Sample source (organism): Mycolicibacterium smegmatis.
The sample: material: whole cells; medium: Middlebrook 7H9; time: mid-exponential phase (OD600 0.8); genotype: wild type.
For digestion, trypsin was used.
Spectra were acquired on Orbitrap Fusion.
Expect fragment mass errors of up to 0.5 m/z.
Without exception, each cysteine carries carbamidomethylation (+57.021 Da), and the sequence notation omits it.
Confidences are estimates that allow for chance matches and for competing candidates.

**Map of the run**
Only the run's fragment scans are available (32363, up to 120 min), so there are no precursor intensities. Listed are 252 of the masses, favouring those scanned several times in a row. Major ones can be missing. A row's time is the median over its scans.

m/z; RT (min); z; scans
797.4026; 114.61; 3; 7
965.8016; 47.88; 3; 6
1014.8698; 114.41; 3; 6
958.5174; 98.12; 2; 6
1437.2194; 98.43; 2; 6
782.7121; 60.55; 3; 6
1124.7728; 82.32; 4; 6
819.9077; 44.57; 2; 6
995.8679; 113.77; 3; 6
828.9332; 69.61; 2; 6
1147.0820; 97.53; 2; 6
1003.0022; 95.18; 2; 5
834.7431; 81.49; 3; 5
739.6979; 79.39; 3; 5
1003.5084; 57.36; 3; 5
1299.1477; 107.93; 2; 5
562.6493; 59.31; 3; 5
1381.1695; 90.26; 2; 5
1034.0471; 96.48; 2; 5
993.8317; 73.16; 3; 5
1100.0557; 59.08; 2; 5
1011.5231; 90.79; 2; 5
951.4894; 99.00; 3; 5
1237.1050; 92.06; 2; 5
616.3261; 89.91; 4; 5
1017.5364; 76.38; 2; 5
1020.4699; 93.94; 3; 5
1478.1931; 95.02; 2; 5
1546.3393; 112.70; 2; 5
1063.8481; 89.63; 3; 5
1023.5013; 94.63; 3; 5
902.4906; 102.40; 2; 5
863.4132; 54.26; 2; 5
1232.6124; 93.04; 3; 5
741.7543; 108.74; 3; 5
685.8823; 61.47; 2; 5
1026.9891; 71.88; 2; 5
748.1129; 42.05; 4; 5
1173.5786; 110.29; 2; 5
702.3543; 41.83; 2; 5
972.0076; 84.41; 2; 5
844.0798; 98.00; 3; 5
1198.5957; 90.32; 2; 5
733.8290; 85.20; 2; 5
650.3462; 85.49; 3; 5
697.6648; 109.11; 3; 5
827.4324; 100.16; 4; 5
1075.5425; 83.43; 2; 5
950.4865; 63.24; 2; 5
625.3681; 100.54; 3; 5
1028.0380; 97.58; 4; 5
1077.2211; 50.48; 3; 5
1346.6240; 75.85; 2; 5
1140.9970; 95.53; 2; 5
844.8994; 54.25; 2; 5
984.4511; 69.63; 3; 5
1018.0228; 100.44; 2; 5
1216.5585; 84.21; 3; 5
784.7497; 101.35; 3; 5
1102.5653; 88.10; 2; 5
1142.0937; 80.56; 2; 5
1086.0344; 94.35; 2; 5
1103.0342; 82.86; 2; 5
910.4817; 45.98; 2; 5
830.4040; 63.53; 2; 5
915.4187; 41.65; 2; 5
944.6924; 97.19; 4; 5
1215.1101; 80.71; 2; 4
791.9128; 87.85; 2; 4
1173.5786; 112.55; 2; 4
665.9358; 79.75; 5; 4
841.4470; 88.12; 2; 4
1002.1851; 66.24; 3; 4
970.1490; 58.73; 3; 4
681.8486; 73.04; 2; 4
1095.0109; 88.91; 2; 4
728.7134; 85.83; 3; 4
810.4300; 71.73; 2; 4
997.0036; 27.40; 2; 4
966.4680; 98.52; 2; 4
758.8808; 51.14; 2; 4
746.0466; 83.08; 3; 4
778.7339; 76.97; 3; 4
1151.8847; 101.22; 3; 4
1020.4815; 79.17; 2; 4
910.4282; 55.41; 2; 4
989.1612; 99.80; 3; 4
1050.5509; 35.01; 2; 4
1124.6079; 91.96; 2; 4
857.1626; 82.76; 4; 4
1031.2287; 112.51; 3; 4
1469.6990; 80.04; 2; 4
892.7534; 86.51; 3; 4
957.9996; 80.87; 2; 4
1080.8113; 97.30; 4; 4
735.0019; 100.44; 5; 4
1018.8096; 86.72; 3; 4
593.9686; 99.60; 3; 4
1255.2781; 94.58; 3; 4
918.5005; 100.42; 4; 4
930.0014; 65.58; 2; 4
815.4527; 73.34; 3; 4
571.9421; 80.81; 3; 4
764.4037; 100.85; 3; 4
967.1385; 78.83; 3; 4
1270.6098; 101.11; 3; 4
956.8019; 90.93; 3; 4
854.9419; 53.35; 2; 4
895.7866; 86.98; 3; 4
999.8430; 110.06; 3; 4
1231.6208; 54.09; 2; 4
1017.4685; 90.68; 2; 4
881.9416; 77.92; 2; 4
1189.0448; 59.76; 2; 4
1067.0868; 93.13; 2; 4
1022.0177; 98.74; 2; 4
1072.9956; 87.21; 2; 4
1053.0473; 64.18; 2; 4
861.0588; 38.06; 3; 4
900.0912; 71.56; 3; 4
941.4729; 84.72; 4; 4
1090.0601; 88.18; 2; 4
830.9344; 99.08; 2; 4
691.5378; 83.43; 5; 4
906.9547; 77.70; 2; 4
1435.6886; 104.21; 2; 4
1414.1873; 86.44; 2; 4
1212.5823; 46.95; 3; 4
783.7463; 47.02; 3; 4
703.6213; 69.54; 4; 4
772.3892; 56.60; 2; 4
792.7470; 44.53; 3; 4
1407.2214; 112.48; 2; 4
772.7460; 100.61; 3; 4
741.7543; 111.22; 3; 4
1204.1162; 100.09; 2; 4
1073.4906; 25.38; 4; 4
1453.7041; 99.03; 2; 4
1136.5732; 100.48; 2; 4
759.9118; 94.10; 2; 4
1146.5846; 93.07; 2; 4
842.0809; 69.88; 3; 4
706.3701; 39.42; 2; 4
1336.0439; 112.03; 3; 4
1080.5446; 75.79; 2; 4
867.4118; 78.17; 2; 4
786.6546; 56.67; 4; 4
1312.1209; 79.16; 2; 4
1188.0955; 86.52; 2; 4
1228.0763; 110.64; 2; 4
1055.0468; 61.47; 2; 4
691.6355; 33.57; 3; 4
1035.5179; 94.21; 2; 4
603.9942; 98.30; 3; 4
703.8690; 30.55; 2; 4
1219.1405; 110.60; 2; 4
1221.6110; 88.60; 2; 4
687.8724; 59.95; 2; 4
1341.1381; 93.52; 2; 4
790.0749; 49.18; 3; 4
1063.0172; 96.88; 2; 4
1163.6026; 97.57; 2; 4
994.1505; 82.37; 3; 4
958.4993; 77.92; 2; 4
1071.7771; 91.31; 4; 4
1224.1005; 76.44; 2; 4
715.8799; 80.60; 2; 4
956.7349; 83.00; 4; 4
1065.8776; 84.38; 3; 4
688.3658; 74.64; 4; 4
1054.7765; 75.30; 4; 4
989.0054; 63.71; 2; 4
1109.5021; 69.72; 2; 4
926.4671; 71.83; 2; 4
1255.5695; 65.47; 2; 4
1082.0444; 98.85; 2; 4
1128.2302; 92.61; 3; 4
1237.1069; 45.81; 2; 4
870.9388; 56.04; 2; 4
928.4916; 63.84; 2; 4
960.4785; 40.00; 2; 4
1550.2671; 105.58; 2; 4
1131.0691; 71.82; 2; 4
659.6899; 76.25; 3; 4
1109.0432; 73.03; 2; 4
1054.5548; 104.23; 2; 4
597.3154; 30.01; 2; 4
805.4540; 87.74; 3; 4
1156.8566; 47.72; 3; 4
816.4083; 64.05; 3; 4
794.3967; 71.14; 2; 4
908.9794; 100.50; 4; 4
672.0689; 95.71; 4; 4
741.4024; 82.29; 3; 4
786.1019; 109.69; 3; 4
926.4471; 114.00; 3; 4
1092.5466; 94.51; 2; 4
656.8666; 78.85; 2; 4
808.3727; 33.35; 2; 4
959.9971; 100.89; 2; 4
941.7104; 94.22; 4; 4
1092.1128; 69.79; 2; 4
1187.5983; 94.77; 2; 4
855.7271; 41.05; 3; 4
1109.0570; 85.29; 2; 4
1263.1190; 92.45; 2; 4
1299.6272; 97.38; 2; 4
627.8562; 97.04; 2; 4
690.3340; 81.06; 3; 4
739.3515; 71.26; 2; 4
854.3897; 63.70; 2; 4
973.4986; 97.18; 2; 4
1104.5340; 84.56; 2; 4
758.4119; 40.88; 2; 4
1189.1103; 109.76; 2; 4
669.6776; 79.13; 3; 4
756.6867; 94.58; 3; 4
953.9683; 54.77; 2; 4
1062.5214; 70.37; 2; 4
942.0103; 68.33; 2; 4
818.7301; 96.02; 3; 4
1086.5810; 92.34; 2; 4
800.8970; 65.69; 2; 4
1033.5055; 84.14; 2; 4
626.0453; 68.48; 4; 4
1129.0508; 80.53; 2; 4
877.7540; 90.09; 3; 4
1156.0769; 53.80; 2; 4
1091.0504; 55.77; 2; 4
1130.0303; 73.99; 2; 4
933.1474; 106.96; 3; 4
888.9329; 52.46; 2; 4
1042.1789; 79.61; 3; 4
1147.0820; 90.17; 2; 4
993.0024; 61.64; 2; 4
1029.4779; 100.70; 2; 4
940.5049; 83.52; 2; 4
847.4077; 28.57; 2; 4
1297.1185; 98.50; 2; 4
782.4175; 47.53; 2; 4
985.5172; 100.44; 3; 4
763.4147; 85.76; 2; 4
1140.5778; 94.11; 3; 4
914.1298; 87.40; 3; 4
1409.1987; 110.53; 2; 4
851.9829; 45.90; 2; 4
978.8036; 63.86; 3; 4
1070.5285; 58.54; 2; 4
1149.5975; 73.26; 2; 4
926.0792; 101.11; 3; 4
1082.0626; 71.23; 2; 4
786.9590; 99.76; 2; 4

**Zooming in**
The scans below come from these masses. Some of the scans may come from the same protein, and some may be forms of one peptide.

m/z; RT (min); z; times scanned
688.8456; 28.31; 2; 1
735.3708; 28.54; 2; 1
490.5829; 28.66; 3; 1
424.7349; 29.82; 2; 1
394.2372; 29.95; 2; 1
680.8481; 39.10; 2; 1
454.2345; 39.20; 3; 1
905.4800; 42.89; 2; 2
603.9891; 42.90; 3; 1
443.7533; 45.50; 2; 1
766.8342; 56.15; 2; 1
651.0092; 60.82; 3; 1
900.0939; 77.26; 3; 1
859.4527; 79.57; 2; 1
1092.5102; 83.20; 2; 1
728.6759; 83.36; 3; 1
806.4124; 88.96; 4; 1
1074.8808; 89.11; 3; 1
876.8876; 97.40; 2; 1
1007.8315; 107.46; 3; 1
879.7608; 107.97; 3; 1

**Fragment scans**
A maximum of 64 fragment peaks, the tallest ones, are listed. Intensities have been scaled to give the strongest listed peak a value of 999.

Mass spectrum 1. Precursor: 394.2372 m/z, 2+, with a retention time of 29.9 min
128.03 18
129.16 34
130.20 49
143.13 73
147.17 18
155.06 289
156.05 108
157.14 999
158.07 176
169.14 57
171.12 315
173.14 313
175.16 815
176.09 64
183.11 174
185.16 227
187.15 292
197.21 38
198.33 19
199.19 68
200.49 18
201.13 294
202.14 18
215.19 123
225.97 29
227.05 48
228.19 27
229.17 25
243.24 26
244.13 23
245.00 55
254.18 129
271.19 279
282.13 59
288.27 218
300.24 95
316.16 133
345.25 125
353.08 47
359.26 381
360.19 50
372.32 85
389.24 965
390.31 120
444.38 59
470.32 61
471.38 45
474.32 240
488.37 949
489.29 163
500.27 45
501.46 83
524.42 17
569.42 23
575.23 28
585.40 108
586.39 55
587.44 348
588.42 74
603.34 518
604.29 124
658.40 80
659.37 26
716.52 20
Peptide call: EAVVTIR 99%
Protein: Peptide chain release factor 2 (prfB, A0QU58)
Peak identities: y1 (175.16), y2 (288.27), y3 (389.24), y4 (488.37), y5 (587.44), y6 (658.40), b2 (201.13), b3 (300.24), b5 (500.27), y1-H2O (157.14), y2-NH3 (271.19), y3-NH3 (372.32), y4-H2O (470.32), y5-H2O (569.42), b2-H2O (183.11), b3-H2O (282.13), a2 (173.14), a6 (585.40), y3+i (390.31), y4+i (489.29), y5+i (588.42), y6+i (659.37)

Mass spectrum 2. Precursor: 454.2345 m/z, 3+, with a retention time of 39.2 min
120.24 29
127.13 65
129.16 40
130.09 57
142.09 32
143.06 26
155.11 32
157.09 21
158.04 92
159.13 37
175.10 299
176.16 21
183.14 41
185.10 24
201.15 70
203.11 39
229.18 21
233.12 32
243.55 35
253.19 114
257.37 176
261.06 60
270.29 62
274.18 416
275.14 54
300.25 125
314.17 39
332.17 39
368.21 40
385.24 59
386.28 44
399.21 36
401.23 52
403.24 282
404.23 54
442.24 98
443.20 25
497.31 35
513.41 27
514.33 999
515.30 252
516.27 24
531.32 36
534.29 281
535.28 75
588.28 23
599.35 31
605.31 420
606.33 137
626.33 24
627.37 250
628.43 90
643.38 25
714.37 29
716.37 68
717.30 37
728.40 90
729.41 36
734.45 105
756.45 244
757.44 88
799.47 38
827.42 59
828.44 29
Peptide call: LREDIEAMEVR 99%
Protein: Peptide chain release factor 2 (prfB, A0QU58)
Peak identities: y1 (175.10), y2 (274.18), y3 (403.24), y4 (534.29), y5 (605.31), y6 (734.45), b2 (270.29), b3 (399.21), b4 (514.33), b5 (627.37), b5²⁺ (314.17), b6 (756.45), b7 (827.42), y1-H2O (157.09), y1-NH3 (158.04), y3-H2O (385.24), b2-NH3 (253.19), y3+i (404.23), b4+i (515.30), y5+i (606.33), b5+i (628.43), b6+i (757.44), b7+i (828.44)

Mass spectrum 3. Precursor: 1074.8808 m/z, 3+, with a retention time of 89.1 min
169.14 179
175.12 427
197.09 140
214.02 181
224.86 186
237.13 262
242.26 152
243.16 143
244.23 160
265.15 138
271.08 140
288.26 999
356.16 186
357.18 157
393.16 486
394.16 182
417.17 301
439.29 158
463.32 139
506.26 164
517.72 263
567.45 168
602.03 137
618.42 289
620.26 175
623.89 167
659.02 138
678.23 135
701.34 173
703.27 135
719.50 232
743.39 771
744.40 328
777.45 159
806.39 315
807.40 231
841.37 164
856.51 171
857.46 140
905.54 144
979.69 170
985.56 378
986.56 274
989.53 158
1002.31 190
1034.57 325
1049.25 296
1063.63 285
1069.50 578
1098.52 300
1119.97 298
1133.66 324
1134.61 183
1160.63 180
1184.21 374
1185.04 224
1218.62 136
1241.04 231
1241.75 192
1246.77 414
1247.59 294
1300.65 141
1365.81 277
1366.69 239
Peptide call: RQTSFADVEVLPVVETTDHIEIPENDIR 99%
Protein: Peptide chain release factor 2 (prfB, A0QU58)
Peak identities: y1 (175.12), y2 (288.26), y6 (743.39), y7 (856.51), y8 (985.56), y9 (1098.52), y10²⁺ (618.42), y14²⁺ (841.37), b4²⁺ (237.13), b5 (620.26), b7 (806.39), b8 (905.54), b9 (1034.57), b9²⁺ (517.72), b10 (1133.66), b10²⁺ (567.45), b11 (1246.77), b11²⁺ (623.89), b20²⁺ (1119.97), b21²⁺ (1184.21), b22²⁺ (1241.04), y10-NH3 or a11 (1218.62), y6+i (744.40), y8+i (986.56), b10+i (1134.61), b11+i (1247.59)

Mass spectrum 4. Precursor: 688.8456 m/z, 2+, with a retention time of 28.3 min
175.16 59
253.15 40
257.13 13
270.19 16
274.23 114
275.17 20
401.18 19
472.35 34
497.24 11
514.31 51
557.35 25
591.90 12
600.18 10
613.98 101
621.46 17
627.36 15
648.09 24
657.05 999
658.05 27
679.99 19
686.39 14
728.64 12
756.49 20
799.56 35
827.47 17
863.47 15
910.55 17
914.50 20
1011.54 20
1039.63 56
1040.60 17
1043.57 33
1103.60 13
Against scan 2, the neutral mass is about 15.99 Da heavier. Recurring here: that scan's b2, b4, b5, b7, y1 and y2.
Peptide call: LREDIEAM(ox)EVR 99%
Protein: Peptide chain release factor 2 (prfB, A0QU58)
Peak identities: y1 (175.16), y2 (274.23), b2 (270.19), b4 (514.31), b5 (627.36), b7 (827.47), b2-NH3 (253.15), b4-NH3 (497.24), a7 (799.56)

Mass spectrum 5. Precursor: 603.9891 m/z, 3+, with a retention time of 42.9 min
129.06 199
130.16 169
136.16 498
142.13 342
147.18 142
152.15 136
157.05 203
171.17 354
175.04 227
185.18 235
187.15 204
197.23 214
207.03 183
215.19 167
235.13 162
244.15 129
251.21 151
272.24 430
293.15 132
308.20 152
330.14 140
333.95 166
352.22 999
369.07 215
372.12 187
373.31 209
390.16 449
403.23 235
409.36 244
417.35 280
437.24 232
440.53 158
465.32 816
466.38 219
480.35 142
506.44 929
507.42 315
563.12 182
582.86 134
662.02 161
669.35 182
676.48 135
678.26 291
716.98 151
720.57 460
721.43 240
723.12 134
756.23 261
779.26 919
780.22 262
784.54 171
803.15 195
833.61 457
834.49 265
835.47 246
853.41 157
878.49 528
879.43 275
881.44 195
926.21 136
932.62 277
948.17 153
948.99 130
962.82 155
Peptide call: LTHIPTGIVVTCQNEK 99%
Protein: Peptide chain release factor 2 (prfB, A0QU58)
Peak identities: y1 (147.18), y3 (390.16), y5 (678.26), y6 (779.26), y7 (878.49), b2 (215.19), b3 (352.22), b4 (465.32), b7 (720.57), b8 (833.61), b8²⁺ (417.35), b9 (932.62), b2-H2O (197.23), a2 (187.15), b4+i (466.38), b7+i (721.43), y6+i (780.22), b8+i (834.49), y7+i (879.43)

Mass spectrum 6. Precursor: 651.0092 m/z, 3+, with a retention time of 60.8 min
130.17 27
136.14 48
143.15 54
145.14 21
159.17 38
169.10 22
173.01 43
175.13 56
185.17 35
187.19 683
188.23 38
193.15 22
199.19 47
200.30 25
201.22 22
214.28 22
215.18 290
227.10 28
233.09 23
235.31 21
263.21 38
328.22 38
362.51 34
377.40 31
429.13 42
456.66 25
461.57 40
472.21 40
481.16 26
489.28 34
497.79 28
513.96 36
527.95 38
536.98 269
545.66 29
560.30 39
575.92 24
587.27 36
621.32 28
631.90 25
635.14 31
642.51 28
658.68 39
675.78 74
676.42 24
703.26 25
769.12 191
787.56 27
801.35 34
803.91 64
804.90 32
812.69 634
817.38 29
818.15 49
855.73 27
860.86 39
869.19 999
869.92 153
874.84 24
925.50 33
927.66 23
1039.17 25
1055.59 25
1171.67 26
Peptide call: TLLSGEYDEREAVVTIR 99%
Protein: Peptide chain release factor 2 (prfB, A0QU58)
Peak identities: y1 (175.13), y7 (787.56), y9²⁺ (536.98), y13²⁺ (769.12), y14²⁺ (812.69), y15²⁺ (869.19), b2 (215.18), b3 (328.22), a2 (187.19), Imm-Y (136.14)

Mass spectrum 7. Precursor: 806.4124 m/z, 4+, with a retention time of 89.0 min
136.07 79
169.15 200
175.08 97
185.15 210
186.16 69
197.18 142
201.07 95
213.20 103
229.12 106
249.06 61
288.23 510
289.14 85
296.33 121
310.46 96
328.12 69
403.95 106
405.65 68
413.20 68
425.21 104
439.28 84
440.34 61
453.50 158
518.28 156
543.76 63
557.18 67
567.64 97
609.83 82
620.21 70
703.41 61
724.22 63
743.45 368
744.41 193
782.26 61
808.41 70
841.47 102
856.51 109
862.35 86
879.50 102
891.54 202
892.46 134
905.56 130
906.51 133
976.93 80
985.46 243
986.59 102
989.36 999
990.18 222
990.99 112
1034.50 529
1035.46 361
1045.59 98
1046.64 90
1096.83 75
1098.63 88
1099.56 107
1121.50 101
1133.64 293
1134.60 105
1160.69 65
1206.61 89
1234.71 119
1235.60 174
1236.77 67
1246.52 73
The same neutral mass as scan 3, at another charge and at about the same time. Shared peaks include scan 3's b10²⁺, y1, y2, y6, y7, y8, y9 and y14²⁺.
Peptide call: RQTSFADVEVLPVVETTDHIEIPENDIR 99%
Protein: Peptide chain release factor 2 (prfB, A0QU58)
Peak identities: y1 (175.08), y2 (288.23), y6 (743.45), y7 (856.51), y8 (985.46), y9 (1098.63), y10 (1235.60), y14²⁺ (841.47), y17²⁺ (989.36), y18²⁺ (1045.59), b5 (620.21), b7²⁺ (403.95), b8 (905.56), b8²⁺ (453.50), b9 (1034.50), b10 (1133.64), b10²⁺ (567.64), y6+i (744.41), y8+i (986.59), b9+i (1035.46), b10+i (1134.60), y10+i (1236.77)

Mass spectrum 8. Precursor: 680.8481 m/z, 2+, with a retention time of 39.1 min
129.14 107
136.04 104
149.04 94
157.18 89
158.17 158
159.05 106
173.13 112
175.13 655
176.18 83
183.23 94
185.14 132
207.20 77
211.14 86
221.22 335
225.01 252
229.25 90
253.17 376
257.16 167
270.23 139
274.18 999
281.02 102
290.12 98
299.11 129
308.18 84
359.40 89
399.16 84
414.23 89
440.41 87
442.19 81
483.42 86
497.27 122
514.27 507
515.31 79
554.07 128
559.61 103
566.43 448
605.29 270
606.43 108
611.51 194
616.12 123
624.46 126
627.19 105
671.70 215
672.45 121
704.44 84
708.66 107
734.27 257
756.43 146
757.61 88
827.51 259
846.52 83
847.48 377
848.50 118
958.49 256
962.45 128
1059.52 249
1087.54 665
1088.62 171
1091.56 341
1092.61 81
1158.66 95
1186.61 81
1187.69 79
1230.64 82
The same neutral mass as scan 2, in a different charge state and at about the same time. Shared peaks include that scan's b3, b4, b6, b7, y1, y2, y5 and y6.
Peptide call: LREDIEAMEVR 99%
Protein: Peptide chain release factor 2 (prfB, A0QU58)
Peak identities: y1 (175.13), y2 (274.18), y5 (605.29), y6 (734.27), y7 (847.48), y8 (962.45), y9 (1091.56), y10²⁺ (624.46), b2 (270.23), b3 (399.16), b4 (514.27), b6 (756.43), b7 (827.51), b8 (958.49), b9 (1087.54), b10 (1186.61), y1-H2O (157.18), y2-NH3 (257.16), y10-NH3 (1230.64), b2-NH3 (253.17), b4-NH3 (497.27), a9 (1059.52), a10 (1158.66), b4+i (515.31), y5+i (606.43), b6+i (757.61), y7+i (848.50), b9+i (1088.62), y9+i (1092.61)

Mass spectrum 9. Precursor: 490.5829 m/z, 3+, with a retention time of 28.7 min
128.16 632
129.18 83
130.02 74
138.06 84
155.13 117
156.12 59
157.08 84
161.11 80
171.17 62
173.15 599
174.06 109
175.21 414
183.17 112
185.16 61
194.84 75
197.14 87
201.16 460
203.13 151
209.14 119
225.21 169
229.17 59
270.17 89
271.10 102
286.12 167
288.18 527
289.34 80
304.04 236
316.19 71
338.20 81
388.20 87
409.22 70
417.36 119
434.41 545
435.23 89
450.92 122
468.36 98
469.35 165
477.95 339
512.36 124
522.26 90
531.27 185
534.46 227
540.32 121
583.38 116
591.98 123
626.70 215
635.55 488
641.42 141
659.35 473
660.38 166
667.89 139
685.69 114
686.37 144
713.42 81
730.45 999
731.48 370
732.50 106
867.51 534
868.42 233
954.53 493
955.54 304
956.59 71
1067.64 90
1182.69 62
Peptide call: VTSDLSHAQNELR 99%
Protein: Peptide chain release factor 2 (prfB, A0QU58)
Peak identities: y1 (175.21), y3 (417.36), y3²⁺ (209.14), y4 (531.27), y5 (659.35), y6 (730.45), y7 (867.51), y7²⁺ (434.41), y8 (954.53), y8²⁺ (477.95), y9 (1067.64), y9²⁺ (534.46), y11²⁺ (635.55), b2 (201.16), y1-H2O (157.08), y5-H2O (641.42), y6-NH3 (713.42), b2-H2O (183.17), a2 (173.15), b3-H2O or y2-H2O (270.17), b3 or y2 (288.18), y10²⁺ or b11²⁺ (591.98), y5+i (660.38), y6+i (731.48), y7+i (868.42), y8+i (955.54)

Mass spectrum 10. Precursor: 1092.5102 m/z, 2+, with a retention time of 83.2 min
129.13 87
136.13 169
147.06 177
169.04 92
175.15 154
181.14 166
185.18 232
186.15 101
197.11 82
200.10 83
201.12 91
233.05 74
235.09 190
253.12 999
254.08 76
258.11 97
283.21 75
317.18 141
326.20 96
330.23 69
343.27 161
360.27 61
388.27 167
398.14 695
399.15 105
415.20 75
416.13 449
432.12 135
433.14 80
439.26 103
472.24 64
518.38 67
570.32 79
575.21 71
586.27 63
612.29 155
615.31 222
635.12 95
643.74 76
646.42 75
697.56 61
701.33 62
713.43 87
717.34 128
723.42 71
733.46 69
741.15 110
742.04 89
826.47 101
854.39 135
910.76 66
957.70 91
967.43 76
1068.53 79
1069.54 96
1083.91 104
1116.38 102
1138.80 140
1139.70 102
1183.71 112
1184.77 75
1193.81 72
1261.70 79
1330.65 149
Peptide call: HDYPVEIFDTSYAEEAGIK 99%
Protein: Peptide chain release factor 2 (prfB, A0QU58)
Peak identities: y1 (147.06), y3 (317.18), y4 (388.27), y6 (646.42), y7 (717.34), y9 (967.43), y10 (1068.53), y12 (1330.65), b2 (253.12), b3 (416.13), b5 (612.29), b7 (854.39), b9 (1116.38), y1-H2O (129.13), b2-H2O (235.09), b3-H2O (398.14), b6-H2O (723.42), a7 (826.47), y13-H2O²⁺ or a6 (713.43), Imm-Y (136.13), b3-H2O+i (399.15)

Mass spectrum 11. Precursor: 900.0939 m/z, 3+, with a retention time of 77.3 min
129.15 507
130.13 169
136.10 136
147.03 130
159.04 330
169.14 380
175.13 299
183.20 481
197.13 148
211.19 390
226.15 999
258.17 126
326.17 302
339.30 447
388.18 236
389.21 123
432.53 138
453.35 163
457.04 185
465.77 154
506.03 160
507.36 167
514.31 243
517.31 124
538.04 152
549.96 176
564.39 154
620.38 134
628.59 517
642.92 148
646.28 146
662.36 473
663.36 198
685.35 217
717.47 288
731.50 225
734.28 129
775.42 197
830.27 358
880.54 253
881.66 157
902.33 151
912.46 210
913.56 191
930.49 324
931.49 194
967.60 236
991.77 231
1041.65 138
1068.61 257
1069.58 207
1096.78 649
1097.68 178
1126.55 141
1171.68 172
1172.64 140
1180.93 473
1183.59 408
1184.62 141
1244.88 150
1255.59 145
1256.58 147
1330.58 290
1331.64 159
Compared with scan 10, this peptide measures about 514.25 Da heavier. Shared peaks include that scan's y4, y6, y7, y9, y10 and y12. Shifted by that mass: scan 10's b3 to 930.49 (b7 here), b5 to 1126.55 (b9 here).
Peptide call: WAEKHDYPVEIFDTSYAEEAGIK 99%
Protein: Peptide chain release factor 2 (prfB, A0QU58)
Peak identities: y4 (388.18), y5 (517.31), y6 (646.28), y7 (717.47), y8 (880.54), y9 (967.60), y10 (1068.61), y11 (1183.59), y12 (1330.58), y22²⁺ (1256.58), b2 (258.17), b7 (930.49), b7²⁺ (465.77), b8²⁺ (514.31), b9 (1126.55), b10 (1255.59), b10²⁺ (628.59), b16²⁺ (991.77), y1-H2O (129.15), b7-H2O (912.46), Imm-Y (136.10), y8+i (881.66), b7+i (931.49), y10+i (1069.58), y11+i (1184.62), y12+i (1331.64)

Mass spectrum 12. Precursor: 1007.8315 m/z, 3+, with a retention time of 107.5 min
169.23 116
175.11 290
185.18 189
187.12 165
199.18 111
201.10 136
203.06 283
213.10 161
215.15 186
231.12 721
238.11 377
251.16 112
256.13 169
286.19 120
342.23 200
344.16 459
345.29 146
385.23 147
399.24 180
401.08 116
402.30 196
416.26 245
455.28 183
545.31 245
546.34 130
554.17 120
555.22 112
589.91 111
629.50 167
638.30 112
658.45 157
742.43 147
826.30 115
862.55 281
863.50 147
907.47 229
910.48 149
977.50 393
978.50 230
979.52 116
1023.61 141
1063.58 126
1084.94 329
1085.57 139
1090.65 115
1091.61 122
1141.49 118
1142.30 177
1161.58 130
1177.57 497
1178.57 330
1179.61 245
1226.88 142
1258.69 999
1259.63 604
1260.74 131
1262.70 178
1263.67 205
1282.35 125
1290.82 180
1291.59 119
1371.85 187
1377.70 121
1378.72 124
Peptide call: DLRTEYEVGNPASVLDGDIDGFLEAGIR 99%
Protein: Peptide chain release factor 2 (prfB, A0QU58)
Peak identities: y1 (175.11), y4 (416.26), y5 (545.31), y6 (658.45), y8 (862.55), y9 (977.50), y10 (1090.65), y12 (1262.70), y13 (1377.70), b3 (385.23), b7 (907.47), b9 (1063.58), b10 (1177.57), y4-NH3 (399.24), a2 (201.10), y8+i (863.50), b10+i (1178.57), y13+i (1378.72)

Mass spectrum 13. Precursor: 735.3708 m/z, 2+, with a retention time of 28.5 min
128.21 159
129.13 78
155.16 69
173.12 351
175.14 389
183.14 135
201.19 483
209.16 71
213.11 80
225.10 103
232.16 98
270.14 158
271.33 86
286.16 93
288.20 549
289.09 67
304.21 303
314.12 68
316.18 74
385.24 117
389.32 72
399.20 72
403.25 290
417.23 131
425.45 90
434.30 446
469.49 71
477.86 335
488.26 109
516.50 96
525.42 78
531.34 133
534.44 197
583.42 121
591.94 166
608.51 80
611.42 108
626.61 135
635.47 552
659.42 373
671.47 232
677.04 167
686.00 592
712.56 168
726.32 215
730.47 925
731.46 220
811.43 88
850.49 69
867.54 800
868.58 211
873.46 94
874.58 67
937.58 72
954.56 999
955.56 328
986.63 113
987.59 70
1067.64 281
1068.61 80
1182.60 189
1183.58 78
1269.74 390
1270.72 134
Same neutral mass as scan 9, in a different charge state and at about the same time. The peaks in common include that scan's y6, y7, y7²⁺, y8, y8²⁺, y9, y9²⁺ and y11²⁺.
Peptide call: VTSDLSHAQNELR 99%
Protein: Peptide chain release factor 2 (prfB, A0QU58)
Peak identities: y1 (175.14), y3 (417.23), y4 (531.34), y5 (659.42), y6 (730.47), y7 (867.54), y7²⁺ (434.30), y8 (954.56), y8²⁺ (477.86), y9 (1067.64), y9²⁺ (534.44), y11 (1269.74), y11²⁺ (635.47), y12²⁺ (686.00), b2 (201.19), b4 (403.25), b5 (516.50), b8 (811.43), y3-H2O (399.20), y7-NH3 (850.49), y7-H2O²⁺ (425.45), y8-NH3 (937.58), y9-H2O²⁺ (525.42), y11-H2O²⁺ (626.61), y12-H2O²⁺ (677.04), b2-H2O (183.14), b3-H2O (270.14), b4-H2O (385.24), a2 (173.12), a5 (488.26), b3 or y2 (288.20), y10²⁺ or b11²⁺ (591.94), b11 or y10 (1182.60), precursor-H2O²⁺ (726.32), y6+i (731.46), y7+i (868.58), y8+i (955.56), y9+i (1068.61), y11+i (1270.72)

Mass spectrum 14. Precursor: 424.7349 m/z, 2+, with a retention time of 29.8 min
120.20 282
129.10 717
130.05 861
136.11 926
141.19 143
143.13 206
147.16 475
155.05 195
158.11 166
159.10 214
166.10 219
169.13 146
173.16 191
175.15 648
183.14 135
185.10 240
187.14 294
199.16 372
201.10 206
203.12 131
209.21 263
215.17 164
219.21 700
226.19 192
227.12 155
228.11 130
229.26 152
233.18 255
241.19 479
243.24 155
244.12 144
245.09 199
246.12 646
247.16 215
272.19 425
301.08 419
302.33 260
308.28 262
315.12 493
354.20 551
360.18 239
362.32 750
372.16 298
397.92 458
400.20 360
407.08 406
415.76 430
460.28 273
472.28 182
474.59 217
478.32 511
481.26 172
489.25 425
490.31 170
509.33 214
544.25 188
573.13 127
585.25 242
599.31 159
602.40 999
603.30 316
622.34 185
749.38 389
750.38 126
Peptide call: VFINEAR 99%
Protein: Peptidase metallopeptidase domain-containing protein (MSMEG_1936, A0QTR4)
Peak identities: y1 (175.15), y2 (246.12), y4 (489.25), y4²⁺ (245.09), y5 (602.40), y6 (749.38), b2 (247.16), b3 (360.18), y1-NH3 (158.11), a2 (219.21), y5-NH3 or b5-H2O (585.25), precursor-H2O²⁺ (415.76), Imm-F (120.20), y4+i (490.31), y6+i (750.38)

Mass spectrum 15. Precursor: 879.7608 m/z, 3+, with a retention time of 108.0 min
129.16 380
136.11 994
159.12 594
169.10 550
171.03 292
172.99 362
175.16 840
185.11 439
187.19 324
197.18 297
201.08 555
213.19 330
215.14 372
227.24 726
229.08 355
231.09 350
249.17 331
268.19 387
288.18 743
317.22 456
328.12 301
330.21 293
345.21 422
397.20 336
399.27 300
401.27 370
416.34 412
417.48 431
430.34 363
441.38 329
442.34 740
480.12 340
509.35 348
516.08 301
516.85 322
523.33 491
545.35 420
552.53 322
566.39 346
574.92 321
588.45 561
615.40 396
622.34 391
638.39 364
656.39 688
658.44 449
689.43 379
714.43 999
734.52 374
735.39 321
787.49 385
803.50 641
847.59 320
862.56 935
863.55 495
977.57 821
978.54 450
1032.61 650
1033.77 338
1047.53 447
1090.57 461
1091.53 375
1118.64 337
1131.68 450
Compared with scan 12, this peptide measures about 384.21 Da lighter. Shared peaks include scan 12's y1, y4, y5, y6, y8, y9 and y10. Moved by the same mass: that scan's b7 to 523.33 (b4 here).
Peptide call: TEYEVGNPASVLDGDIDGFLEAGIR 99%
Protein: Peptide chain release factor 2 (prfB, A0QU58)
Peak identities: y1 (175.16), y2 (288.18), y3 (345.21), y4 (416.34), y5 (545.35), y6 (658.44), y8 (862.56), y9 (977.57), y10 (1090.57), y13²⁺ (689.43), b2 (231.09), b4 (523.33), b5 (622.34), Imm-Y (136.11), y8+i (863.55), y9+i (978.54), y10+i (1091.53)

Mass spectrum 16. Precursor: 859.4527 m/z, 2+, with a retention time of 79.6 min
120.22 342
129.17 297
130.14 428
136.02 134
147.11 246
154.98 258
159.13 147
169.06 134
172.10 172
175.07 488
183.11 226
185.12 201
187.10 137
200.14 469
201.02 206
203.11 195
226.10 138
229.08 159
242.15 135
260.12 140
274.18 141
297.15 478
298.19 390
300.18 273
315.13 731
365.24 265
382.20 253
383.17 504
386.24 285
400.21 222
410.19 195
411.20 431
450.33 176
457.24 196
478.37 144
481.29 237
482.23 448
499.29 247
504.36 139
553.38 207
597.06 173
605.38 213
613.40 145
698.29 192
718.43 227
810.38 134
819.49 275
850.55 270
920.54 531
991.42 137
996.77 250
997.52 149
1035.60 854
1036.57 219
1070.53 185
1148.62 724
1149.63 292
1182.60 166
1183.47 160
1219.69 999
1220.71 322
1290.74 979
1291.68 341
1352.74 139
Peptide call: QADIAALDTTLTTVER 99%
Protein: Peptide chain release factor 2 (prfB, A0QU58)
Peak identities: y1 (175.07), y4 (504.36), y5 (605.38), y6 (718.43), y7 (819.49), y8 (920.54), y9 (1035.60), y10 (1148.62), y11 (1219.69), y12 (1290.74), b2 (200.14), b3 (315.13), b5 (499.29), y3-NH3 (386.24), b2-NH3 (183.11), b3-H2O (297.15), b4-H2O (410.19), b4-NH3 (411.20), b5-H2O (481.29), b5-NH3 (482.23), b6-NH3 (553.38), a2 (172.10), a4 (400.21), precursor-H2O²⁺ (850.55), y9+i (1036.57), y10+i (1149.63), y11+i (1220.71), y12+i (1291.68)

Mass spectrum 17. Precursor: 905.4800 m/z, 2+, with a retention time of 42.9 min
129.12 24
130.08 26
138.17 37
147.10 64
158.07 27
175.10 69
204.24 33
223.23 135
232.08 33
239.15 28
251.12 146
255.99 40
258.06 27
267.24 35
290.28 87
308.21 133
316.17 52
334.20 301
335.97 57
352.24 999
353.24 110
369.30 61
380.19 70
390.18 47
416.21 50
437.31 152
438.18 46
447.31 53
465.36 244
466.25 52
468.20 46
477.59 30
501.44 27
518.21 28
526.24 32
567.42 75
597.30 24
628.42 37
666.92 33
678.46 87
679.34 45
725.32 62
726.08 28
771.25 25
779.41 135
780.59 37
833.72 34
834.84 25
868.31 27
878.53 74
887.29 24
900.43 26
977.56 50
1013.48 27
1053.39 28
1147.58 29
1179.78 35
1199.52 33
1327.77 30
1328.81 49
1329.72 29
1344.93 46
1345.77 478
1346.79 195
The same neutral mass as scan 5, at another charge and at about the same time. The peaks in common include scan 5's b3, b4, y1, y3, y5, y6 and y7.
Peptide call: LTHIPTGIVVTCQNEK 99%
Protein: Peptide chain release factor 2 (prfB, A0QU58)
Peak identities: y1 (147.10), y3 (390.18), y4 (518.21), y5 (678.46), y6 (779.41), y7 (878.53), y8 (977.56), y10 (1147.58), y12 (1345.77), b3 (352.24), b4 (465.36), y1-H2O (129.12), y1-NH3 (130.08), y12-H2O (1327.77), y12-NH3 (1328.81), b3-H2O (334.20), b4-H2O (447.31), a4 (437.31), b3+i (353.24), b4+i (466.25), y5+i (679.34), y6+i (780.59), y12-NH3+i (1329.72), y12+i (1346.79)

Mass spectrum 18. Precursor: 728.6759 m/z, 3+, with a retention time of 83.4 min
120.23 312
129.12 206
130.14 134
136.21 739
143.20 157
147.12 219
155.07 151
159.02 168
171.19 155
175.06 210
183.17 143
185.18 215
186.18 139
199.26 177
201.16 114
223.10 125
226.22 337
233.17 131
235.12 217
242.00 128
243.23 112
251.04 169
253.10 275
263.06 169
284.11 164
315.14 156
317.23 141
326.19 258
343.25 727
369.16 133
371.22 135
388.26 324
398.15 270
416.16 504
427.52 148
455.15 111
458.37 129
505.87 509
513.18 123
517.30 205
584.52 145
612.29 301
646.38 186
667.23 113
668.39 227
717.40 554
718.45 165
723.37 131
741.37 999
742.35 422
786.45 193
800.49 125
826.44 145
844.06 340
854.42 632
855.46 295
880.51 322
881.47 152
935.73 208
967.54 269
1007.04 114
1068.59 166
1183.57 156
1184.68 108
Same neutral mass as scan 10, in a different charge state and at about the same time. Recurring here: that scan's b7, y1, y3, y4, y6, y7, y9 and y10.
Peptide call: HDYPVEIFDTSYAEEAGIK 99%
Protein: Peptide chain release factor 2 (prfB, A0QU58)
Peak identities: y1 (147.12), y3 (317.23), y4 (388.26), y5 (517.30), y6 (646.38), y7 (717.40), y8 (880.51), y9 (967.54), y10 (1068.59), y11 (1183.57), b2 (253.10), b3 (416.16), b4 (513.18), b5 (612.29), b6 (741.37), b7 (854.42), y1-H2O (129.12), b2-H2O (235.12), b3-H2O (398.15), b6-H2O (723.37), a7 (826.44), y4-NH3 or b6²⁺ (371.22), Imm-F (120.23), Imm-Y (136.21), y7+i (718.45), b6+i (742.35), b7+i (855.46), y8+i (881.47), y11+i (1184.68)

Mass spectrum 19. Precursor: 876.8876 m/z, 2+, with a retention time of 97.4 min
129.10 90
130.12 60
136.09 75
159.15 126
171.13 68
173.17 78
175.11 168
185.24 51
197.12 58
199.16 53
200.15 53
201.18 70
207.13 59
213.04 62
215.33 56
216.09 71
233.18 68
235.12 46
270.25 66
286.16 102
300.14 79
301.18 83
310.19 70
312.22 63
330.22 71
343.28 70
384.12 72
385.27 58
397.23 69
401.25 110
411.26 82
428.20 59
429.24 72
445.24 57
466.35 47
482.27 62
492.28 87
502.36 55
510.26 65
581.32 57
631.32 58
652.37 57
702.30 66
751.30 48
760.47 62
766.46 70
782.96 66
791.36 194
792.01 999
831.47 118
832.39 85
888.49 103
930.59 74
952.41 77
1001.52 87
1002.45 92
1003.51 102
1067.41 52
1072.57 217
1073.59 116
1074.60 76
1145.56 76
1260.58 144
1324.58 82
Peptide call: SGAGGVDAADWAEM(ox)LMR 55%; else SGAGGVDAADWAEMLM(ox)R 35%
These differ only in where the modification sits.
Protein: Peptide chain release factor 2 (prfB, A0QU58)
Peak identities (top candidate): y1 (175.11), y6 (766.46), y7 (952.41), y8 (1067.41), y11 (1324.58), b3 (216.09), b5 (330.22), b6 (429.24), b5-H2O (312.22), b6-H2O (411.26), a6 or y3-H2O (401.25), Imm-W (159.15)

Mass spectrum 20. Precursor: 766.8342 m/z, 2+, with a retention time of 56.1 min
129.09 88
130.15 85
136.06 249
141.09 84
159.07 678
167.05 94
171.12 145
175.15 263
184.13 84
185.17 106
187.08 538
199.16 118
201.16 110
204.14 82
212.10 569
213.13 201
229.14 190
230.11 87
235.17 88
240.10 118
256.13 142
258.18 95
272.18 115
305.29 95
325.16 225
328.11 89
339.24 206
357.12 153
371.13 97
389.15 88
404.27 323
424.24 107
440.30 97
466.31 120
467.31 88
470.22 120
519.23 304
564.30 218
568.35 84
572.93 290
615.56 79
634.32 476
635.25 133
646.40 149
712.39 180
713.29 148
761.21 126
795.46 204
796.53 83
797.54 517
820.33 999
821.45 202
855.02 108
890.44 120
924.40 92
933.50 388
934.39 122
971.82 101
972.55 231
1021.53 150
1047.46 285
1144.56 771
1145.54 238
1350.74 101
Peptide call: DASDPNLWDDQTR 99%
Protein: Peptide chain release factor 2 (prfB, A0QU58)
Peak identities: y1 (175.15), y3 (404.27), y4 (519.23), y5 (634.32), y6 (820.33), y7 (933.50), y8 (1047.46), y9 (1144.56), y9²⁺ (572.93), b2 (187.08), b4 (389.15), y2-H2O (258.18), b3-H2O (256.13), b4-H2O (371.13), y5+i (635.25), y6+i (821.45), y7+i (934.39), y9+i (1145.54)

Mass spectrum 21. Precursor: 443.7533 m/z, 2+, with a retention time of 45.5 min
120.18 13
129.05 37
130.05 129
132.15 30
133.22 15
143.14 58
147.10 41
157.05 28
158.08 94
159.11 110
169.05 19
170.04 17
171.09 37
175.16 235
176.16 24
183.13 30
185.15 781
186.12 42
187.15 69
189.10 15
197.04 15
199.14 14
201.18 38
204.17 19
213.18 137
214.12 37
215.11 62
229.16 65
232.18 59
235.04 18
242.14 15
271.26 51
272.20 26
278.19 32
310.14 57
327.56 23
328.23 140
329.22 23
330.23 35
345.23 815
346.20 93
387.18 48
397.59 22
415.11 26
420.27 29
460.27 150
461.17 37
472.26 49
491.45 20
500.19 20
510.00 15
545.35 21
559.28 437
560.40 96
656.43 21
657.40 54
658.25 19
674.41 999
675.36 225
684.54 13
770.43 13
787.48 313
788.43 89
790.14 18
Peptide call: VLDVDGLR 99%
Protein: Peptide chain release factor 2 (prfB, A0QU58)
Peak identities: y1 (175.16), y3 (345.23), y4 (460.27), y5 (559.28), y6 (674.41), y7 (787.48), b2 (213.18), b3 (328.23), y1-H2O (157.05), y1-NH3 (158.08), y6-H2O (656.43), y6-NH3 (657.40), b3-H2O (310.14), a2 (185.15), y4+i (461.17), y5+i (560.40), y6-NH3+i (658.25), y6+i (675.36), y7+i (788.43)

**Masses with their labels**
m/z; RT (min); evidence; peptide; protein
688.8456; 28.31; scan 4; LREDIEAM(ox)EVR; prfB
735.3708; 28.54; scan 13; VTSDLSHAQNELR; prfB
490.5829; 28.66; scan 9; VTSDLSHAQNELR; prfB
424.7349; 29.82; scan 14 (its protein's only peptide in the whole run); VFINEAR; Peptidase metallopeptidase domain-containing protein (A0QTR4) (rests on one peptide)
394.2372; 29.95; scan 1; EAVVTIR; prfB
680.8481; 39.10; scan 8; LREDIEAMEVR; prfB
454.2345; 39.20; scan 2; LREDIEAMEVR; prfB
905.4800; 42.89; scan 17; LTHIPTGIVVTCQNEK; prfB
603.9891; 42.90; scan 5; LTHIPTGIVVTCQNEK; prfB
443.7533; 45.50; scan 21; VLDVDGLR; prfB
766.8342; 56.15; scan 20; DASDPNLWDDQTR; prfB
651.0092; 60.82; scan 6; TLLSGEYDEREAVVTIR; prfB
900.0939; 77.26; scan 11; WAEKHDYPVEIFDTSYAEEAGIK; prfB
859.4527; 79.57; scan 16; QADIAALDTTLTTVER; prfB
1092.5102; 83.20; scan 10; HDYPVEIFDTSYAEEAGIK; prfB
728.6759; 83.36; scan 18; HDYPVEIFDTSYAEEAGIK; prfB
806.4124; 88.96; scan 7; RQTSFADVEVLPVVETTDHIEIPENDIR; prfB
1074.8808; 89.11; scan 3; RQTSFADVEVLPVVETTDHIEIPENDIR; prfB
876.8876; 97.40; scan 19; SGAGGVDAADWAEM(ox)LMR (site uncertain); prfB
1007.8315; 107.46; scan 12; DLRTEYEVGNPASVLDGDIDGFLEAGIR; prfB
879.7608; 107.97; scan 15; TEYEVGNPASVLDGDIDGFLEAGIR; prfB

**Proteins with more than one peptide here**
- Scans 1, 2, 3, 4, 5, 6, 7, 8, 9, 10, 11, 12, 13, 15, 16, 17, 18, 19, 20 and 21: 14 peptides of Peptide chain release factor 2 (prfB, A0QU58). These scans cover residues 6-29, 38-50, 54-66, 104-148, 153-175, 211-238, 261-276 and 333-360 of its 368 residues.